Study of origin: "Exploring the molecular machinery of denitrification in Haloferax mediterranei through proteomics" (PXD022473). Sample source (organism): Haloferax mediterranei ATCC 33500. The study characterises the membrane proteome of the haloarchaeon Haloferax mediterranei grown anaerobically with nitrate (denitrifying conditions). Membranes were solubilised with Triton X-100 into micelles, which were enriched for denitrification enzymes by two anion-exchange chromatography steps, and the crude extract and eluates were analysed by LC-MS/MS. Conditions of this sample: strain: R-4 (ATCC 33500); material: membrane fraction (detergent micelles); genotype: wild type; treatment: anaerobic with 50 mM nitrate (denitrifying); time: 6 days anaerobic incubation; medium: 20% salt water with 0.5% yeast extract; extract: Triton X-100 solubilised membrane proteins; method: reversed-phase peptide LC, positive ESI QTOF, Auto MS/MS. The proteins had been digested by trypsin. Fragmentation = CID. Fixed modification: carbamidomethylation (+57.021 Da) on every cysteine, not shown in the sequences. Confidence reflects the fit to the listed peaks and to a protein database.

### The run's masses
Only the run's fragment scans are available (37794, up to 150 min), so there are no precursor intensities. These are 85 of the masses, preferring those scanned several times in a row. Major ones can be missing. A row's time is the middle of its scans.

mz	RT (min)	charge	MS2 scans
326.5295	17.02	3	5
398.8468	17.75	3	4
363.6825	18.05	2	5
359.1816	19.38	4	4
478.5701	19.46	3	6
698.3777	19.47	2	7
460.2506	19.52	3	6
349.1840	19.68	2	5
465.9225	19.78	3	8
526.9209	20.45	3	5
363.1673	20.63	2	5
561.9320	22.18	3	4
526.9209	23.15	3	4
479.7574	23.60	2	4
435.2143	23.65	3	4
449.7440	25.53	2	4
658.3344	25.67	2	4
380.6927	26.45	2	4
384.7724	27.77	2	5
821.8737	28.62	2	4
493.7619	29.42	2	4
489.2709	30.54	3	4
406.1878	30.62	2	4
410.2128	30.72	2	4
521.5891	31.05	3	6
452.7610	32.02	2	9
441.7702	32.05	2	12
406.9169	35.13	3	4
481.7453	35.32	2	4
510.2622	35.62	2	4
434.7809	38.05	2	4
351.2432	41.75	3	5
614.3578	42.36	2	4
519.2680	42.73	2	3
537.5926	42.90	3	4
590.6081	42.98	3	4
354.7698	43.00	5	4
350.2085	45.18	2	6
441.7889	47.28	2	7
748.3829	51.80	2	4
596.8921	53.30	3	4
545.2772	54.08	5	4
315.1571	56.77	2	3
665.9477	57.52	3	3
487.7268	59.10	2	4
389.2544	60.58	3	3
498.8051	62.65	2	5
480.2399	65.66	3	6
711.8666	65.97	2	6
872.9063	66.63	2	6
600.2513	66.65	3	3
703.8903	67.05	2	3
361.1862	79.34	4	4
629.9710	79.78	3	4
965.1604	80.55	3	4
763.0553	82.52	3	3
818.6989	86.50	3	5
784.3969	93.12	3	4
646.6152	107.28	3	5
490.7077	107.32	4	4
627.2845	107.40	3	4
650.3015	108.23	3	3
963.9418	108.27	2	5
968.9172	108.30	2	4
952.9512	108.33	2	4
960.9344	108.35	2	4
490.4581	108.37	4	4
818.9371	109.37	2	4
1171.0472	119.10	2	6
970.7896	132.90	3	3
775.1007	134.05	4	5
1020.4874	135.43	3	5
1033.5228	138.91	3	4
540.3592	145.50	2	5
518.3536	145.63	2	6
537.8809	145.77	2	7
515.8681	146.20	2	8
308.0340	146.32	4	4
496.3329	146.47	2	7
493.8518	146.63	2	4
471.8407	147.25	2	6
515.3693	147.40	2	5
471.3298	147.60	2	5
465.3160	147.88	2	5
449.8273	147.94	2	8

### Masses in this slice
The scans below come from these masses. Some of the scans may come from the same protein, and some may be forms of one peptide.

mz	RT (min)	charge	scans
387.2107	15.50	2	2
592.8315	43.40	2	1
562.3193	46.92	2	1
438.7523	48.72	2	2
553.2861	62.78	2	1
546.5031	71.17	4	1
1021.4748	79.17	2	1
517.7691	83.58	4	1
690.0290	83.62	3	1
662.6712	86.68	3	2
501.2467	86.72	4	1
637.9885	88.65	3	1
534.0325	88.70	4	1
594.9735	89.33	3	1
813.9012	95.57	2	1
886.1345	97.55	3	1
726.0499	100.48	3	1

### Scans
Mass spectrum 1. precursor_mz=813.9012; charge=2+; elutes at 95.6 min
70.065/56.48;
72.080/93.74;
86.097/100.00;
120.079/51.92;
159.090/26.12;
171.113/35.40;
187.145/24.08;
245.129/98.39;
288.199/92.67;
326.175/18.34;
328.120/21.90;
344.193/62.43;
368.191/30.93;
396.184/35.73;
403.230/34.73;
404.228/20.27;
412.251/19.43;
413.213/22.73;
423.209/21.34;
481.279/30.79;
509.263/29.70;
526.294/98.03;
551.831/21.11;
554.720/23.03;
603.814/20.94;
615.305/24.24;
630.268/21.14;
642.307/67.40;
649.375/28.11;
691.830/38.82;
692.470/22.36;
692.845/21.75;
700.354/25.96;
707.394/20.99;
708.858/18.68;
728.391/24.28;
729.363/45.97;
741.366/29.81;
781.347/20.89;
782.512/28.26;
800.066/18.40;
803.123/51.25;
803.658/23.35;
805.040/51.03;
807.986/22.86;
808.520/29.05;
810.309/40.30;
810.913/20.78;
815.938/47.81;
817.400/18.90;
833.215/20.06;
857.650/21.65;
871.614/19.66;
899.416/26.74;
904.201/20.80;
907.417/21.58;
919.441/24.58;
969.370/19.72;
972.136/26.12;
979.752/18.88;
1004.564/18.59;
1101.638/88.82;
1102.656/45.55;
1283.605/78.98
Peaks accounted for: 288.199 is y2+ +LR; 403.230 is y3+ +D; 615.305 is y5+ +PD; 728.391 is y6+ +L; 1283.605 is y11+; 642.307 is y11++; 691.830 is y12++ +V; 245.129 is b2+ +FP; 344.193 is b3+ +V; 899.416 is b8+; 413.213 is y7-H2O++; 70.065 is P immonium; 72.080 is V immonium; 86.097 is L/I immonium; 120.079 is F immonium
Candidates, best first:
1. FPVPDLDDLPDDLR (confidence 0.90)
From: Alkylhydroperoxidase (HFX_1239, I3R3Z2)

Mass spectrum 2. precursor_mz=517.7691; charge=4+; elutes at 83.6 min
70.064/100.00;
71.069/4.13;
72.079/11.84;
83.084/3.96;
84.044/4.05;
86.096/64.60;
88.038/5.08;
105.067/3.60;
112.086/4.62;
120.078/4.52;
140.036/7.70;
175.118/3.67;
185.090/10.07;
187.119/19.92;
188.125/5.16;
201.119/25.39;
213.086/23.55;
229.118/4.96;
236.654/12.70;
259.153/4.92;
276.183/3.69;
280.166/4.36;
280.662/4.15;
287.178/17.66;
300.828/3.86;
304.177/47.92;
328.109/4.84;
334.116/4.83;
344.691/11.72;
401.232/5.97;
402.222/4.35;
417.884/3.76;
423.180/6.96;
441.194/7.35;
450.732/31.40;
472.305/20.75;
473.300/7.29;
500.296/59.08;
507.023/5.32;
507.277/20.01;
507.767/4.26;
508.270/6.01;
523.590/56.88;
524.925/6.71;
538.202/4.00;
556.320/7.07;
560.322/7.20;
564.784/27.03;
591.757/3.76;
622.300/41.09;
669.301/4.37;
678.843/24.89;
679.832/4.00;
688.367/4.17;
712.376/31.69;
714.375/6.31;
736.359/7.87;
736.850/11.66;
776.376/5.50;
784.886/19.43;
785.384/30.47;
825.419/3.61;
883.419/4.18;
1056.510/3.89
Peaks accounted for: 175.118 is y1+ +R; 287.178 is y4++ +LRE; 688.367 is y5+ +D; 344.691 is y5++; 450.732 is y7++ +PD; 300.828 is y7+++; 507.277 is y8++ +L; 564.784 is y9++ +D; 622.300 is y10++ +D; 678.843 is y11++ +L; 736.359 is y12++ +D; 784.886 is y13++ +P; 523.590 is y13+++; 304.177 is b2+ +RF; 401.232 is b3+ +P; 201.119 is b3++; 500.296 is b4+ +V; 712.376 is b6+ +PD; 556.320 is y4-NH3+; 785.384 is y6-H2O+; 883.419 is y7-NH3+; 776.376 is y13-NH3++; 825.419 is y14-H2O++; 276.183 is a2+; 472.305 is a4+; 213.086 is internal PD; 229.118 is internal DL; 70.064 is P immonium; 72.079 is V immonium; 84.044 is E-H2O immonium; 86.096 is L/I immonium; 112.086 is R-NH3 immonium
Candidates, best first:
1. RFPVPDLDDLPDDLRER (confidence 0.99)
From: Alkylhydroperoxidase (HFX_1239, I3R3Z2)

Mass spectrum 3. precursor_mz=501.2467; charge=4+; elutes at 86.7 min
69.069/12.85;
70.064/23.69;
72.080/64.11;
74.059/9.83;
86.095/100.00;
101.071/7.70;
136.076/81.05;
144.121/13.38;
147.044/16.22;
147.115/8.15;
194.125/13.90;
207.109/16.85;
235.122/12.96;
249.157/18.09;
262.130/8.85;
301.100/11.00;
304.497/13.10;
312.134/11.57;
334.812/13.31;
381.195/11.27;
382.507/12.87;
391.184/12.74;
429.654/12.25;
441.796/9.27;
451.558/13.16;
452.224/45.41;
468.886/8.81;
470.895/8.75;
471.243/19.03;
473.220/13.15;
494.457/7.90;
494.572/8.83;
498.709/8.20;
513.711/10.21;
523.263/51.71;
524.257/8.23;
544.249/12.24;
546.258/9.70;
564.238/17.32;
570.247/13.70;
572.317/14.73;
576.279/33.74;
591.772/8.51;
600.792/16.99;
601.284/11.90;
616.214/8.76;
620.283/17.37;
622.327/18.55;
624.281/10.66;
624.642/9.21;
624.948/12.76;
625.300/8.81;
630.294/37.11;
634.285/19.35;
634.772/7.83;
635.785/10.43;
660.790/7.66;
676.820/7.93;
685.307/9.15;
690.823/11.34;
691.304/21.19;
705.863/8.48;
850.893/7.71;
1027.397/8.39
Peaks accounted for: 452.224 is y3+ +NYR; 523.263 is y4+ +A; 262.130 is y4++; 622.327 is y5+ +V; 544.249 is y9++; 600.792 is y10++ +L; 705.863 is y12++ +PL; 591.772 is y10-H2O++; 249.157 is a2+; 70.064 is P immonium; 72.080 is V immonium; 86.095 is L/I immonium; 101.071 is Q immonium; 136.076 is Y immonium
Candidates, best first:
1. IYAEDPLLADQLVANYR and a calcium ion in place of two protons (+37.947 Da), position not fixed by the fragments (confidence 0.40)
From: Alkylhydroperoxidase (HFX_1239, I3R3Z2), if the peptide is right

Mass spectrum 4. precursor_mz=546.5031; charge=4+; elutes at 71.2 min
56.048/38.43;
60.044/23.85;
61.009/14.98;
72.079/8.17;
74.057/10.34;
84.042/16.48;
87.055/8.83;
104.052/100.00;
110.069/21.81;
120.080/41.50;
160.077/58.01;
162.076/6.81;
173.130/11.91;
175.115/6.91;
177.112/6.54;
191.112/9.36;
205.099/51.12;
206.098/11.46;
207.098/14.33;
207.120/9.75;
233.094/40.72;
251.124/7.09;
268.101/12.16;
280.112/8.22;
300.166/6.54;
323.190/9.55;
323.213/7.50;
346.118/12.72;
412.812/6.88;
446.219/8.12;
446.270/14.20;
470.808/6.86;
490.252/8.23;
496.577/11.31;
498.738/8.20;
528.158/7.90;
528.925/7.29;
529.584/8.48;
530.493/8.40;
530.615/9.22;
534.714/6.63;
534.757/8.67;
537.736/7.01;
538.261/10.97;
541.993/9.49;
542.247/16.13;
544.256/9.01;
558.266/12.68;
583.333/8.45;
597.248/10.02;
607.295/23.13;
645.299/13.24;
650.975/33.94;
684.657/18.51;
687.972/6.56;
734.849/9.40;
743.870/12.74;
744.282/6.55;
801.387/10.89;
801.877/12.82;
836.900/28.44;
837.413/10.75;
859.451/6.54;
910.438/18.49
Peaks accounted for: 446.270 is y4+; 583.333 is y5+ +H; 859.451 is y7+ +EF; 743.870 is y12++; 801.387 is y13++ +D; 836.900 is y14++ +A; 558.266 is y14+++; 910.438 is y15++ +F; 607.295 is y15+++; 650.975 is y16+++ +M; 684.657 is y17+++ +T; 233.094 is b2+ +MT; 734.849 is y12-H2O++; 205.099 is a2+; 541.993 is prec-H2O++++; 542.247 is prec-NH3++++; 87.055 is N immonium; 104.052 is M immonium; 110.069 is H immonium; 120.080 is F immonium
Candidates, best first:
1. MTMFADMRPNEEFHTLGR (confidence 0.99)
From: Alkylhydroperoxidase (HFX_1239, I3R3Z2)

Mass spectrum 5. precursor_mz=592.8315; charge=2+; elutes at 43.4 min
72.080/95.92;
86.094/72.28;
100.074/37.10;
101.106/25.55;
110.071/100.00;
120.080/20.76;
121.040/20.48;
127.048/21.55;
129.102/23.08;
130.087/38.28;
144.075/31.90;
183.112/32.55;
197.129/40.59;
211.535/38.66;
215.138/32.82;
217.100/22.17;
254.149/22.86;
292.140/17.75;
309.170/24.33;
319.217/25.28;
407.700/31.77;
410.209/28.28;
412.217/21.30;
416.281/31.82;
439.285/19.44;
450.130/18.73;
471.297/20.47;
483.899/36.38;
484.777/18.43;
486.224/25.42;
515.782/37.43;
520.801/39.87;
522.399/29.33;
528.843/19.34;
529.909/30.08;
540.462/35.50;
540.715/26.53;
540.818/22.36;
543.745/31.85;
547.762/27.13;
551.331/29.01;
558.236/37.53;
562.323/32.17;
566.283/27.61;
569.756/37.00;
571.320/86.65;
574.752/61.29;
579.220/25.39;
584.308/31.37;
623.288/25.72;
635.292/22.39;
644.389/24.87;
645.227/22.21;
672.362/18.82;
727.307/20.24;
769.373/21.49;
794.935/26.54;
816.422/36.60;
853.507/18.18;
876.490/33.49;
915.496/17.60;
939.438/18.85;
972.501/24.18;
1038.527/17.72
Peaks accounted for: 416.281 is y4+; 644.389 is y6+ +LD; 410.209 is b3+ +HK(+43.01)T; 1038.527 is b9+; 129.102 is y1-H2O+; 130.087 is y1-NH3+; 515.782 is y9-NH3++; 292.140 is b2-NH3+; 584.308 is prec-NH3++; 72.080 is V immonium; 86.094 is L/I immonium; 101.106 is K immonium; 110.071 is H immonium
Candidates, best first:
1. HK(+43.01)TMLDVAVK (confidence 0.45)
From: Alkylhydroperoxidase (HFX_1239, I3R3Z2), if the peptide is right

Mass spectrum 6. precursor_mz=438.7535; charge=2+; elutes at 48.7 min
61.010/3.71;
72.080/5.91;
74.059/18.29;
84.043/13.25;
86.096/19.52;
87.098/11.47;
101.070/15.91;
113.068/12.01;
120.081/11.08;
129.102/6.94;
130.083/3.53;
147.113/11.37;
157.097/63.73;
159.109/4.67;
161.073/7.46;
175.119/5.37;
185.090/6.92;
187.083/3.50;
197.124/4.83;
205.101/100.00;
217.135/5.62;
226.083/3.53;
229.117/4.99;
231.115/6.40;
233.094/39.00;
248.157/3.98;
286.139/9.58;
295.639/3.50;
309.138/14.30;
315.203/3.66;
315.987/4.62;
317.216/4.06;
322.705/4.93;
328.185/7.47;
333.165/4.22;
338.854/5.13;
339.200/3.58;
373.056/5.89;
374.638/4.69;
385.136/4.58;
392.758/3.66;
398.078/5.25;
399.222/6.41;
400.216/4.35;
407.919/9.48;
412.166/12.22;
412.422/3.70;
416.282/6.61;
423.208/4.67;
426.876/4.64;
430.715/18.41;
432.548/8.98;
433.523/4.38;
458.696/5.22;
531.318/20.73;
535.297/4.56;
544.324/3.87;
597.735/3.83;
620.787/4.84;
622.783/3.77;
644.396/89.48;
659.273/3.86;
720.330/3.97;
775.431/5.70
Peaks accounted for: 147.113 is y1+ +K; 317.216 is y3+ +AV; 416.282 is y4+ +V; 531.318 is y5+ +D; 644.396 is y6+ +L; 322.705 is y6++; 775.431 is y7+ +M; 233.094 is b2+ +TM; 129.102 is y1-H2O+; 74.059 is a1+; 205.101 is a2+; 229.117 is internal LD; 286.139 is internal DVA; 328.185 is internal LDV; 399.222 is internal LDVA; 72.080 is V immonium; 86.096 is L/I immonium
Candidates, best first:
1. TMLDVAVK (confidence 0.90)
From: Alkylhydroperoxidase (HFX_1239, I3R3Z2)

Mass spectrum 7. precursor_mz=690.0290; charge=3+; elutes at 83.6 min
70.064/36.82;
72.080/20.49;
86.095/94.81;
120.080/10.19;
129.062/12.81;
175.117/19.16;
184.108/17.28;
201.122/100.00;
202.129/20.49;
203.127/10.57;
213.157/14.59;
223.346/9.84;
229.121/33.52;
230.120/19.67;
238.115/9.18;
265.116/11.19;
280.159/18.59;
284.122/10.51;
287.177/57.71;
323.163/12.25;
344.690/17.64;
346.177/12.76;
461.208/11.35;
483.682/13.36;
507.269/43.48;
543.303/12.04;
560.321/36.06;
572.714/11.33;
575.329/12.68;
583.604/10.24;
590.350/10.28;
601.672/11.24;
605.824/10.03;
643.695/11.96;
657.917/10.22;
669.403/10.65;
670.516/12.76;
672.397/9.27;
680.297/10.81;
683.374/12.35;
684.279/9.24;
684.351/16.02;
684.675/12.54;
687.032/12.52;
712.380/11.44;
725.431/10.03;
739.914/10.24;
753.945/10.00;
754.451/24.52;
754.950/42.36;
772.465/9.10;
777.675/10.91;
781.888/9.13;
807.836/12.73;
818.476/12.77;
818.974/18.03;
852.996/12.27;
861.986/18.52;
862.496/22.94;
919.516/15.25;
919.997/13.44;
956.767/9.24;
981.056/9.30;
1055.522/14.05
The same neutral mass as scan 2, in a different charge state and at about the same time. The peaks in common include that scan's b3++, b6+, y1+, y4++, y5++ and y8++.
Peaks accounted for: 175.117 is y1+ +R; 287.177 is y4++ +LRE; 344.690 is y5++ +D; 507.269 is y8++ +LPD; 201.122 is b3++ +RFP; 712.380 is b6+ +VPD; 1055.522 is b9+ +LDD; 684.351 is prec-NH3+++; 70.064 is P immonium; 72.080 is V immonium; 86.095 is L/I immonium; 120.080 is F immonium
Candidates, best first:
1. RFPVPDLDDLPDDLRER (confidence 0.90)
From: Alkylhydroperoxidase (HFX_1239, I3R3Z2)

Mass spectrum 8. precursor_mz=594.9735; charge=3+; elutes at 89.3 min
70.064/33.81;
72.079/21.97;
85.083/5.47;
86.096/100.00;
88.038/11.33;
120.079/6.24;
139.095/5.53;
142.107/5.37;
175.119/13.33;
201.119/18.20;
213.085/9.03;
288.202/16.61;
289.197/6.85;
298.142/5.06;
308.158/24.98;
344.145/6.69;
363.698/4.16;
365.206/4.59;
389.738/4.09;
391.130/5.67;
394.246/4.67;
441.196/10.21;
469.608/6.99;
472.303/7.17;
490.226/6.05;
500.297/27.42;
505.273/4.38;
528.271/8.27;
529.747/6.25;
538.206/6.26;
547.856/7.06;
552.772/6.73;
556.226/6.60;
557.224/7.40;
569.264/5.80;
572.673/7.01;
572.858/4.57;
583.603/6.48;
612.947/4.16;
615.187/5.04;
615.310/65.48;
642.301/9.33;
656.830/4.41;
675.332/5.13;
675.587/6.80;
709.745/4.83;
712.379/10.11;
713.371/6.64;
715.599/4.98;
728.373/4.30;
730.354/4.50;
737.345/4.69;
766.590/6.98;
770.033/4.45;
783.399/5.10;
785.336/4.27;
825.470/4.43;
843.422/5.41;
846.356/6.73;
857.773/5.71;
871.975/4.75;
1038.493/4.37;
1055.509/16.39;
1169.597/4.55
Against scan 1, the neutral mass is about 156.11 Da heavier. Recurring here: scan 1's y2+, y5+ and y11++. Moved by the same mass: that scan's b3+ to 500.297 (b4+ here), b8+ to 1055.509 (b9+ here).
Peaks accounted for: 175.119 is y1+ +R; 288.202 is y2+ +L; 615.310 is y5+ +PDD; 308.158 is y5++; 843.422 is y7+ +DL; 642.301 is y11++; 201.119 is b3++ +RFP; 500.297 is b4+ +V; 712.379 is b6+ +PD; 825.470 is b7+ +L; 1055.509 is b9+ +DD; 528.271 is b9++; 1038.493 is b9-NH3+; 472.303 is a4+; 213.085 is internal PD; 344.145 is internal DLD; 441.196 is internal PDLD; 556.226 is internal PDLDD; 70.064 is P immonium; 72.079 is V immonium; 86.096 is L/I immonium; 120.079 is F immonium
Candidates, best first:
1. RFPVPDLDDLPDDLR (confidence 0.99)
From: Alkylhydroperoxidase (HFX_1239, I3R3Z2)

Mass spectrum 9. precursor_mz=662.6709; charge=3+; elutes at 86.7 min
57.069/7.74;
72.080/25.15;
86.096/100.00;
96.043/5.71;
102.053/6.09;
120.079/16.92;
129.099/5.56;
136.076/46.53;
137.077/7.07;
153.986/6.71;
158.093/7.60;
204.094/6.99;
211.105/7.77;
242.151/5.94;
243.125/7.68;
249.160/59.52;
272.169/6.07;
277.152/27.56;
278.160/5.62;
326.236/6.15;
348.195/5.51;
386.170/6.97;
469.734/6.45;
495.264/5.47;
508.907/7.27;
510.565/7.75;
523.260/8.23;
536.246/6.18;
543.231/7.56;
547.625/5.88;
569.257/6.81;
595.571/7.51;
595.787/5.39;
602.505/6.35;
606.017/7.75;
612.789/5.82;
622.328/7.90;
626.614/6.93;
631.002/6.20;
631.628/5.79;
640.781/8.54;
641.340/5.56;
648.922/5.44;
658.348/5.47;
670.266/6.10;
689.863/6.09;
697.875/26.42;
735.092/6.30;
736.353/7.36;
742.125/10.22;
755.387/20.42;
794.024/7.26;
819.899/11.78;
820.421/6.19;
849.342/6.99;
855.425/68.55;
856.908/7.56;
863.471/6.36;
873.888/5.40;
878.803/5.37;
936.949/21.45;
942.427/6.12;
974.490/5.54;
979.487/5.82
Peaks accounted for: 523.260 is y4+; 622.328 is y5+ +V; 863.471 is y7+ +QL; 697.875 is y12++; 755.387 is y13++ +D; 819.899 is y14++ +E; 855.425 is y15++ +A; 936.949 is y16++ +Y; 277.152 is b2+ +IY; 348.195 is b3+ +A; 158.093 is y1-NH3+; 249.160 is a2+; 242.151 is internal QL; 72.080 is V immonium; 86.096 is L/I immonium; 136.076 is Y immonium; 137.077 is Y immonium M+1
Candidates, best first:
1. IYAEDPLLADQLVANYR + a sodium ion in place of a proton (+21.982 Da) (site open) (confidence 0.90)
From: Alkylhydroperoxidase (HFX_1239, I3R3Z2)

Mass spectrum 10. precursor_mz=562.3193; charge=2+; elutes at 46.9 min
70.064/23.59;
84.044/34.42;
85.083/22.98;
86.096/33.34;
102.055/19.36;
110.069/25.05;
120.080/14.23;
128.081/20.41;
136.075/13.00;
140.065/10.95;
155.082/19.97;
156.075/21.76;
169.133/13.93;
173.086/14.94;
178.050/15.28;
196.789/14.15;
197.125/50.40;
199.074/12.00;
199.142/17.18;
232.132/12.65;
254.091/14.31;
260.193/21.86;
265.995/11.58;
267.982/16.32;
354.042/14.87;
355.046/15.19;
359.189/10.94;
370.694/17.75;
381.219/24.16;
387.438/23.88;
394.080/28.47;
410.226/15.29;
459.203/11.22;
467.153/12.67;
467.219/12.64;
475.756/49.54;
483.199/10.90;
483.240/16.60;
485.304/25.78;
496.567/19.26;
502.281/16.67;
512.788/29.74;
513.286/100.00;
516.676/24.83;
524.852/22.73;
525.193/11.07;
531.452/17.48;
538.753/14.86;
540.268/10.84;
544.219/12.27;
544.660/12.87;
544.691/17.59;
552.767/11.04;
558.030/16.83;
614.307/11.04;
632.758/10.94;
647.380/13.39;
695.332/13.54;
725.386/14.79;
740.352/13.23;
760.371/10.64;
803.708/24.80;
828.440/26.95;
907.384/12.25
Peaks accounted for: 260.193 is y2+ +IK; 485.304 is y5+ +PGA; 828.440 is y8+ +DEV; 512.788 is y10++ +PV; 197.125 is b2+ +VP; 540.268 is b5+ +VDE; 169.133 is a2+; 70.064 is P immonium; 84.044 is E-H2O immonium; 86.096 is L/I immonium; 102.055 is E immonium
Candidates, best first:
1. VPVDEVPGAIK (confidence 0.99)
From: Ferredoxin--nitrite reductase (nirA2, I3R5V5)

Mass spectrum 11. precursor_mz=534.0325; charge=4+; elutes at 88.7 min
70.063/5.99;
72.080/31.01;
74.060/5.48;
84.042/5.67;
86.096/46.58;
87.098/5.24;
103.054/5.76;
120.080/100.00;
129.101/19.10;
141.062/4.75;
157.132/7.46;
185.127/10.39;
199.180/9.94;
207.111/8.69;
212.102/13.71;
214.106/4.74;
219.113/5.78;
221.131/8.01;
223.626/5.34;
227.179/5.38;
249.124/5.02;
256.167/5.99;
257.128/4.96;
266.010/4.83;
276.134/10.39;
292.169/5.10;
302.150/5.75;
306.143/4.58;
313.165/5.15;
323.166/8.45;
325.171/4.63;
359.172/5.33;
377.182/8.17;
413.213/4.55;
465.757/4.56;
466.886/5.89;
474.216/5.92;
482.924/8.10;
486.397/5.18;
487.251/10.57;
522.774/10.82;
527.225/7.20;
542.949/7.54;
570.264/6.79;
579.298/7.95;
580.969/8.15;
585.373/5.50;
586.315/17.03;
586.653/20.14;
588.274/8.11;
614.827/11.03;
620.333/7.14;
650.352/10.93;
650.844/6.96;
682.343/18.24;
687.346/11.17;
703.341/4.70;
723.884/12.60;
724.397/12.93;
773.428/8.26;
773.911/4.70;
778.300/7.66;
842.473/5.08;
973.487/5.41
Peaks accounted for: 682.343 is y5+; 973.487 is y7+ +YK; 487.251 is y7++; 325.171 is y7+++; 522.774 is y8++ +A; 614.827 is y10++ +AL; 650.352 is y11++ +A; 723.884 is y12++ +F; 482.924 is y12+++; 773.428 is y13++ +V; 586.315 is y15+++ +PN; 276.134 is b3+ +AGF; 377.182 is b4+ +T; 588.274 is b6+ +PN; 687.346 is b7+ +V; 359.172 is b4-H2O+; 570.264 is b6-H2O+; 157.132 is internal AL-CO; 185.127 is internal AL; 212.102 is internal PN; 219.113 is internal FA; 249.124 is internal FT; 256.167 is internal AAL; 306.143 is internal GFT; 70.063 is P immonium; 72.080 is V immonium; 74.060 is T immonium; 86.096 is L/I immonium; 120.080 is F immonium; 87.098 is L/I immonium M+1; 586.653 is y15+++ M+1
Candidates, best first:
1. AGFTPNVFAALAYKPSHWR (confidence 0.99)
From: Alkylhydroperoxidase (HFX_1239, I3R3Z2)

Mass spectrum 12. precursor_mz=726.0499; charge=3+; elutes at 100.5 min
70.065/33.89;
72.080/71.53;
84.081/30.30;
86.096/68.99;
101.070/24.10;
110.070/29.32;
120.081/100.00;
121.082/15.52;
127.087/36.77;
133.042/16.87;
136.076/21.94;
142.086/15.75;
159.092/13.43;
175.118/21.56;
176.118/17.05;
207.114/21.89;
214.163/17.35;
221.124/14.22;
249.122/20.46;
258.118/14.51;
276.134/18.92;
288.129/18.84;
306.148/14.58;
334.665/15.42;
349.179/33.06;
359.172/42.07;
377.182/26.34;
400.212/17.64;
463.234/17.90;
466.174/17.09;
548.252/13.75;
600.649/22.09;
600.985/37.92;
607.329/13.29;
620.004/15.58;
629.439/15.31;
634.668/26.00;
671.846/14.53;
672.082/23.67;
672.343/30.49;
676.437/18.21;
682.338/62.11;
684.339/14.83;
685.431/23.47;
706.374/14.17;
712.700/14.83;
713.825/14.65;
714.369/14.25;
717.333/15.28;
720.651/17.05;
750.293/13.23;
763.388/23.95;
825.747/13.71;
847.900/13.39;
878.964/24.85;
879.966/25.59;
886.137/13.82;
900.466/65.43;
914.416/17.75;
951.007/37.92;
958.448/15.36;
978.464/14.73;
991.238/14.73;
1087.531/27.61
Peaks accounted for: 175.118 is y1+ +R; 682.338 is y5+; 1087.531 is y8+ +AYK(+43.01); 671.846 is y11++ +AAL; 900.466 is y15++; 276.134 is b3+ +AGF; 377.182 is b4+ +T; 359.172 is b4-H2O+; 101.070 is a2+; 249.122 is internal FT; 70.065 is P immonium; 72.080 is V immonium; 86.096 is L/I immonium; 110.070 is H immonium; 120.081 is F immonium; 136.076 is Y immonium; 159.092 is W immonium
Candidates, best first:
1. AGFTPNVFAALAYK(+43.01)PSHWR (confidence 0.25)
From: Alkylhydroperoxidase (HFX_1239, I3R3Z2), if the peptide is right

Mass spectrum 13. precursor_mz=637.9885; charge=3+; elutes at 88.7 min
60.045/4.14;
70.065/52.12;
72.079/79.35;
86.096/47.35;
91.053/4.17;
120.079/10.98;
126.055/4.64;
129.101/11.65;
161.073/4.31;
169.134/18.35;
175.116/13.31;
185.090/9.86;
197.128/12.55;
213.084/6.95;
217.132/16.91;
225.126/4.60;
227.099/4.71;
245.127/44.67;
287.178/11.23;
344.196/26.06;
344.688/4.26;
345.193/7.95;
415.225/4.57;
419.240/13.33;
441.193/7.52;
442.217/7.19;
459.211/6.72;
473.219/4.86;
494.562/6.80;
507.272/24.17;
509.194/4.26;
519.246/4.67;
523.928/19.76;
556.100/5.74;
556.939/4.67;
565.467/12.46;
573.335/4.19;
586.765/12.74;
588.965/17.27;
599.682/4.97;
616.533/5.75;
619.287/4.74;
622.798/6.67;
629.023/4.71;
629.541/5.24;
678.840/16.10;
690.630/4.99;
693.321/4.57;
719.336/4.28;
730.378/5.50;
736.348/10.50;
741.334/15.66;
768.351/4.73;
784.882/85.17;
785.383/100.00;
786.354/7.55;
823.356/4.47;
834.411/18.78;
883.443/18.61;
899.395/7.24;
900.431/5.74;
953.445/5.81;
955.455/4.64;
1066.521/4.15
Relative to scan 2, this peptide measures about 156.10 Da lighter. Shared peaks include scan 2's y1+, y4++, y5++, y8++, y11++, y12++ and y13++. Shifted by that mass: scan 2's b3+ to 245.127 (b2+ here), b4+ to 344.196 (b3+ here).
Peaks accounted for: 175.116 is y1+ +R; 287.178 is y4++ +LRE; 344.688 is y5++ +D; 507.272 is y8++ +LPD; 678.840 is y11++ +LDD; 736.348 is y12++ +D; 784.882 is y13++ +P; 834.411 is y14++ +V; 588.965 is y15+++ +P; 245.127 is b2+ +FP; 344.196 is b3+ +V; 785.383 is y6-H2O+; 442.217 is y7-NH3++; 217.132 is a2+; 169.134 is internal PV-CO; 197.128 is internal PV; 441.193 is internal PDLD; 70.065 is P immonium; 72.079 is V immonium; 86.096 is L/I immonium; 120.079 is F immonium
Candidates, best first:
1. FPVPDLDDLPDDLRER (confidence 0.99)
From: Alkylhydroperoxidase (HFX_1239, I3R3Z2)

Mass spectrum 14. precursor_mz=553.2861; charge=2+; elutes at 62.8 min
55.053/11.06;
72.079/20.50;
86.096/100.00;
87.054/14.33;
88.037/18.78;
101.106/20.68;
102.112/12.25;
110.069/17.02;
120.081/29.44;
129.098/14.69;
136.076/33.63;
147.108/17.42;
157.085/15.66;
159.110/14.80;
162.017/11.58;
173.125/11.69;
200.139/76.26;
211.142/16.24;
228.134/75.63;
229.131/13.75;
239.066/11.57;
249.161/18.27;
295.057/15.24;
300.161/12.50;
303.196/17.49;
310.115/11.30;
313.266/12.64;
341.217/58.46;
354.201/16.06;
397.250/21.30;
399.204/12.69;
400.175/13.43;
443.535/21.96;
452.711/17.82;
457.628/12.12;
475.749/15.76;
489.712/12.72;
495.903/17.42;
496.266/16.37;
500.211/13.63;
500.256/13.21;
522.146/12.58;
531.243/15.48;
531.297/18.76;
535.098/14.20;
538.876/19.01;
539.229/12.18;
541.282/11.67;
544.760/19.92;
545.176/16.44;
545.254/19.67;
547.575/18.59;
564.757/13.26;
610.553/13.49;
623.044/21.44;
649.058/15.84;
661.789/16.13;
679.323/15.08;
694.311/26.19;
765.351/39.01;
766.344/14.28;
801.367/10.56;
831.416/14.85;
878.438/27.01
Peaks accounted for: 694.311 is y5+; 765.351 is y6+ +A; 878.438 is y7+ +L; 496.266 is y8++ +L; 228.134 is b2+ +NL; 341.217 is b3+ +L; 87.054 is a1+; 200.139 is a2+; 86.096 is L/I immonium; 120.081 is F immonium
Candidates, best first:
1. NLLANFEER (confidence 0.95)
From: Ferredoxin--nitrite reductase (nirA2, I3R5V5)

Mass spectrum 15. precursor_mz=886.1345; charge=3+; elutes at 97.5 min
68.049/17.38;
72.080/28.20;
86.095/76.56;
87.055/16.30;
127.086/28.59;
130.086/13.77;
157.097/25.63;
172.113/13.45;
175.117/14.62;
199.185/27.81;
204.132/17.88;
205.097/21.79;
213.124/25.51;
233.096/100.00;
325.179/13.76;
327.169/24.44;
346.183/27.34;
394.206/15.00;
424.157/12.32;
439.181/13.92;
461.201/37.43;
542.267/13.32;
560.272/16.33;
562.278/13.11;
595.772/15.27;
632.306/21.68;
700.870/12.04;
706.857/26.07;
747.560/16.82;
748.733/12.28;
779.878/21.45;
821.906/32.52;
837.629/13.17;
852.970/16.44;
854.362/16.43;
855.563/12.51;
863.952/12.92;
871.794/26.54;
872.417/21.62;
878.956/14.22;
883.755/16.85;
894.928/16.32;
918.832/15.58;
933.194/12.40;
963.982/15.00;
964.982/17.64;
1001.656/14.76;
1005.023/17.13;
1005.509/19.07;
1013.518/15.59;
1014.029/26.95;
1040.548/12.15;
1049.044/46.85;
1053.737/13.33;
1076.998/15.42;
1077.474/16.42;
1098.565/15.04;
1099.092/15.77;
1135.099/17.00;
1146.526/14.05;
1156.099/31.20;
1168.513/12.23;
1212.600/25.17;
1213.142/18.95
Peaks accounted for: 175.117 is y1+ +R; 706.857 is y12++; 821.906 is y14++ +TE; 963.982 is y16++ +K(+43.01)L; 1013.518 is y17++ +V; 1049.044 is y18++ +A; 1098.565 is y19++ +V; 1156.099 is y20++ +D; 233.096 is b2+ +TM; 346.183 is b3+ +L; 461.201 is b4+ +D; 560.272 is b5+ +V; 700.870 is b12++; 1005.023 is y17-NH3++; 1040.548 is y18-NH3++; 542.267 is b5-H2O+; 205.097 is a2+; 157.097 is internal VG; 72.080 is V immonium; 86.095 is L/I immonium
Candidates, best first:
1. TMLDVAVK(+43.01)LTERPVEVGEDDLQR (confidence 0.40)
From: Alkylhydroperoxidase (HFX_1239, I3R3Z2), if the peptide is right

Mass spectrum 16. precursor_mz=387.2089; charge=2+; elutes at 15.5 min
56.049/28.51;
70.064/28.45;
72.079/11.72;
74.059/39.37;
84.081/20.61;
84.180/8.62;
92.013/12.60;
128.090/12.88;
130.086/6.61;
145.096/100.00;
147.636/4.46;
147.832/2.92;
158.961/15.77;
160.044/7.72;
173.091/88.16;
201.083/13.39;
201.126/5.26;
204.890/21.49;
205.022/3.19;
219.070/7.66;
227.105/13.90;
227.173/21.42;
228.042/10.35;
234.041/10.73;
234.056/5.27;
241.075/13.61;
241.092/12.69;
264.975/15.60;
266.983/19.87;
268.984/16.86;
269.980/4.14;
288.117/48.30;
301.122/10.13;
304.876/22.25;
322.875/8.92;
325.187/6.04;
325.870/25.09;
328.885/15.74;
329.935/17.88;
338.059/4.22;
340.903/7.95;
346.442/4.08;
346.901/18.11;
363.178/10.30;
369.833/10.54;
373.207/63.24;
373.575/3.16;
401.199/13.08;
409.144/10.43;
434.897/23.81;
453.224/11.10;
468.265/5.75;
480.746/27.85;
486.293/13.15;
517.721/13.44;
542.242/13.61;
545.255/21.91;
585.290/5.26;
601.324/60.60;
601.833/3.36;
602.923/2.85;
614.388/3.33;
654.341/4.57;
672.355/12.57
Peaks accounted for: 373.207 is y3+ +PEK; 486.293 is y4+ +I; 601.324 is y5+ +D; 672.355 is y6+ +A; 173.091 is b2+ +TA; 288.117 is b3+ +D; 401.199 is b4+ +I; 130.086 is y1-NH3+; 654.341 is y6-H2O+; 74.059 is a1+; 145.096 is a2+; 70.064 is P immonium; 84.081 is K-NH3 immonium
Candidates, best first:
1. TADIPEK (confidence 0.95)
From: Alkylhydroperoxidase (HFX_1239, I3R3Z2)

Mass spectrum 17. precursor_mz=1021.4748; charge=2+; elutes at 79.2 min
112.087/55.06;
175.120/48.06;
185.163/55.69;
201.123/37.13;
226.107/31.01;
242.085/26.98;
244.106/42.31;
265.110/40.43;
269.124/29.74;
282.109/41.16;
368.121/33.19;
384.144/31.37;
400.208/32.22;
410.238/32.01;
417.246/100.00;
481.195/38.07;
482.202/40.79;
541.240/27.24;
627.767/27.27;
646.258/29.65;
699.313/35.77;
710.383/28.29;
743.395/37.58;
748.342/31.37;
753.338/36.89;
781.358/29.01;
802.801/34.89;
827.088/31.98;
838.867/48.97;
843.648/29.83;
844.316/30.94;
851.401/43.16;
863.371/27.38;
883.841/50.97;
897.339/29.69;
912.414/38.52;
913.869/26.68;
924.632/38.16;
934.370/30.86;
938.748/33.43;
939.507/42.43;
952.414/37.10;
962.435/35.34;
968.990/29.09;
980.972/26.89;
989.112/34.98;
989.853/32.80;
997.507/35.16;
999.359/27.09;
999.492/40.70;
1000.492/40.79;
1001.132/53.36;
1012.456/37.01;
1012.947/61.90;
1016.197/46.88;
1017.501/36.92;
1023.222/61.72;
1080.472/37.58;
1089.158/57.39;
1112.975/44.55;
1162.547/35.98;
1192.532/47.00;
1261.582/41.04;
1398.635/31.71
Peaks accounted for: 175.120 is y1+ +R; 417.246 is y3+ +LE; 748.342 is y6+ +DTD; 863.371 is y7+ +D; 962.435 is y8+ +V; 1261.582 is y11+ +DAL; 1398.635 is y12+ +H; 781.358 is y13++ +Y; 838.867 is y14++ +D; 912.414 is y15++ +F; 1080.472 is b9+; 1012.456 is prec-H2O++; 1012.947 is prec-NH3++; 112.087 is R-NH3 immonium
Candidates, best first:
1. AFFDYHDALVDDTDLER (confidence 0.90)
From: Alkylhydroperoxidase (HFX_1239, I3R3Z2)

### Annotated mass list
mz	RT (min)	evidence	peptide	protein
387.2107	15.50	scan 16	TADIPEK	Alkylhydroperoxidase (I3R3Z2)
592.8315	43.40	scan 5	HK(+43.01)TMLDVAVK (only a guess)	Alkylhydroperoxidase (I3R3Z2), if the peptide is right
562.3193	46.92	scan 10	VPVDEVPGAIK	nirA2
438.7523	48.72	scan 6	TMLDVAVK	Alkylhydroperoxidase (I3R3Z2)
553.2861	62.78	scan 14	NLLANFEER	nirA2
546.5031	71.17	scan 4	MTMFADMRPNEEFHTLGR	Alkylhydroperoxidase (I3R3Z2)
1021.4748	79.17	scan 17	AFFDYHDALVDDTDLER	Alkylhydroperoxidase (I3R3Z2)
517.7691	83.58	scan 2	RFPVPDLDDLPDDLRER	Alkylhydroperoxidase (I3R3Z2)
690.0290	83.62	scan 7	RFPVPDLDDLPDDLRER	Alkylhydroperoxidase (I3R3Z2)
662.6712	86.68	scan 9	IYAEDPLLADQLVANYR + a sodium ion in place of a proton (+21.982 Da) (site open)	Alkylhydroperoxidase (I3R3Z2)
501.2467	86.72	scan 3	IYAEDPLLADQLVANYR, carrying a calcium ion in place of two protons (+37.947 Da) at an undetermined site (only a guess)	Alkylhydroperoxidase (I3R3Z2), if the peptide is right
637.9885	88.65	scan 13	FPVPDLDDLPDDLRER	Alkylhydroperoxidase (I3R3Z2)
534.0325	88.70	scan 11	AGFTPNVFAALAYKPSHWR	Alkylhydroperoxidase (I3R3Z2)
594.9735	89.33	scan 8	RFPVPDLDDLPDDLR	Alkylhydroperoxidase (I3R3Z2)
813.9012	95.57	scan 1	FPVPDLDDLPDDLR	Alkylhydroperoxidase (I3R3Z2)
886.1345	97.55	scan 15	TMLDVAVK(+43.01)LTERPVEVGEDDLQR (only a guess)	Alkylhydroperoxidase (I3R3Z2), if the peptide is right
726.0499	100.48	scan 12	AGFTPNVFAALAYK(+43.01)PSHWR (only a guess)	Alkylhydroperoxidase (I3R3Z2), if the peptide is right

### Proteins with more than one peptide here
- Scans 1, 2, 4, 6, 7, 8, 9, 11, 13, 16 and 17: 10 peptides of Alkylhydroperoxidase (HFX_1239, I3R3Z2). These scans cover residues 8-24, 32-67, 96-119, 122-129 and 171-188 of its 193 residues. Scans 3, 5, 12 and 15 may belong here too.
- Scans 10 and 14: 2 peptides of Ferredoxin--nitrite reductase (nirA2, I3R5V5). These scans cover residues 504-523 of its 592 residues.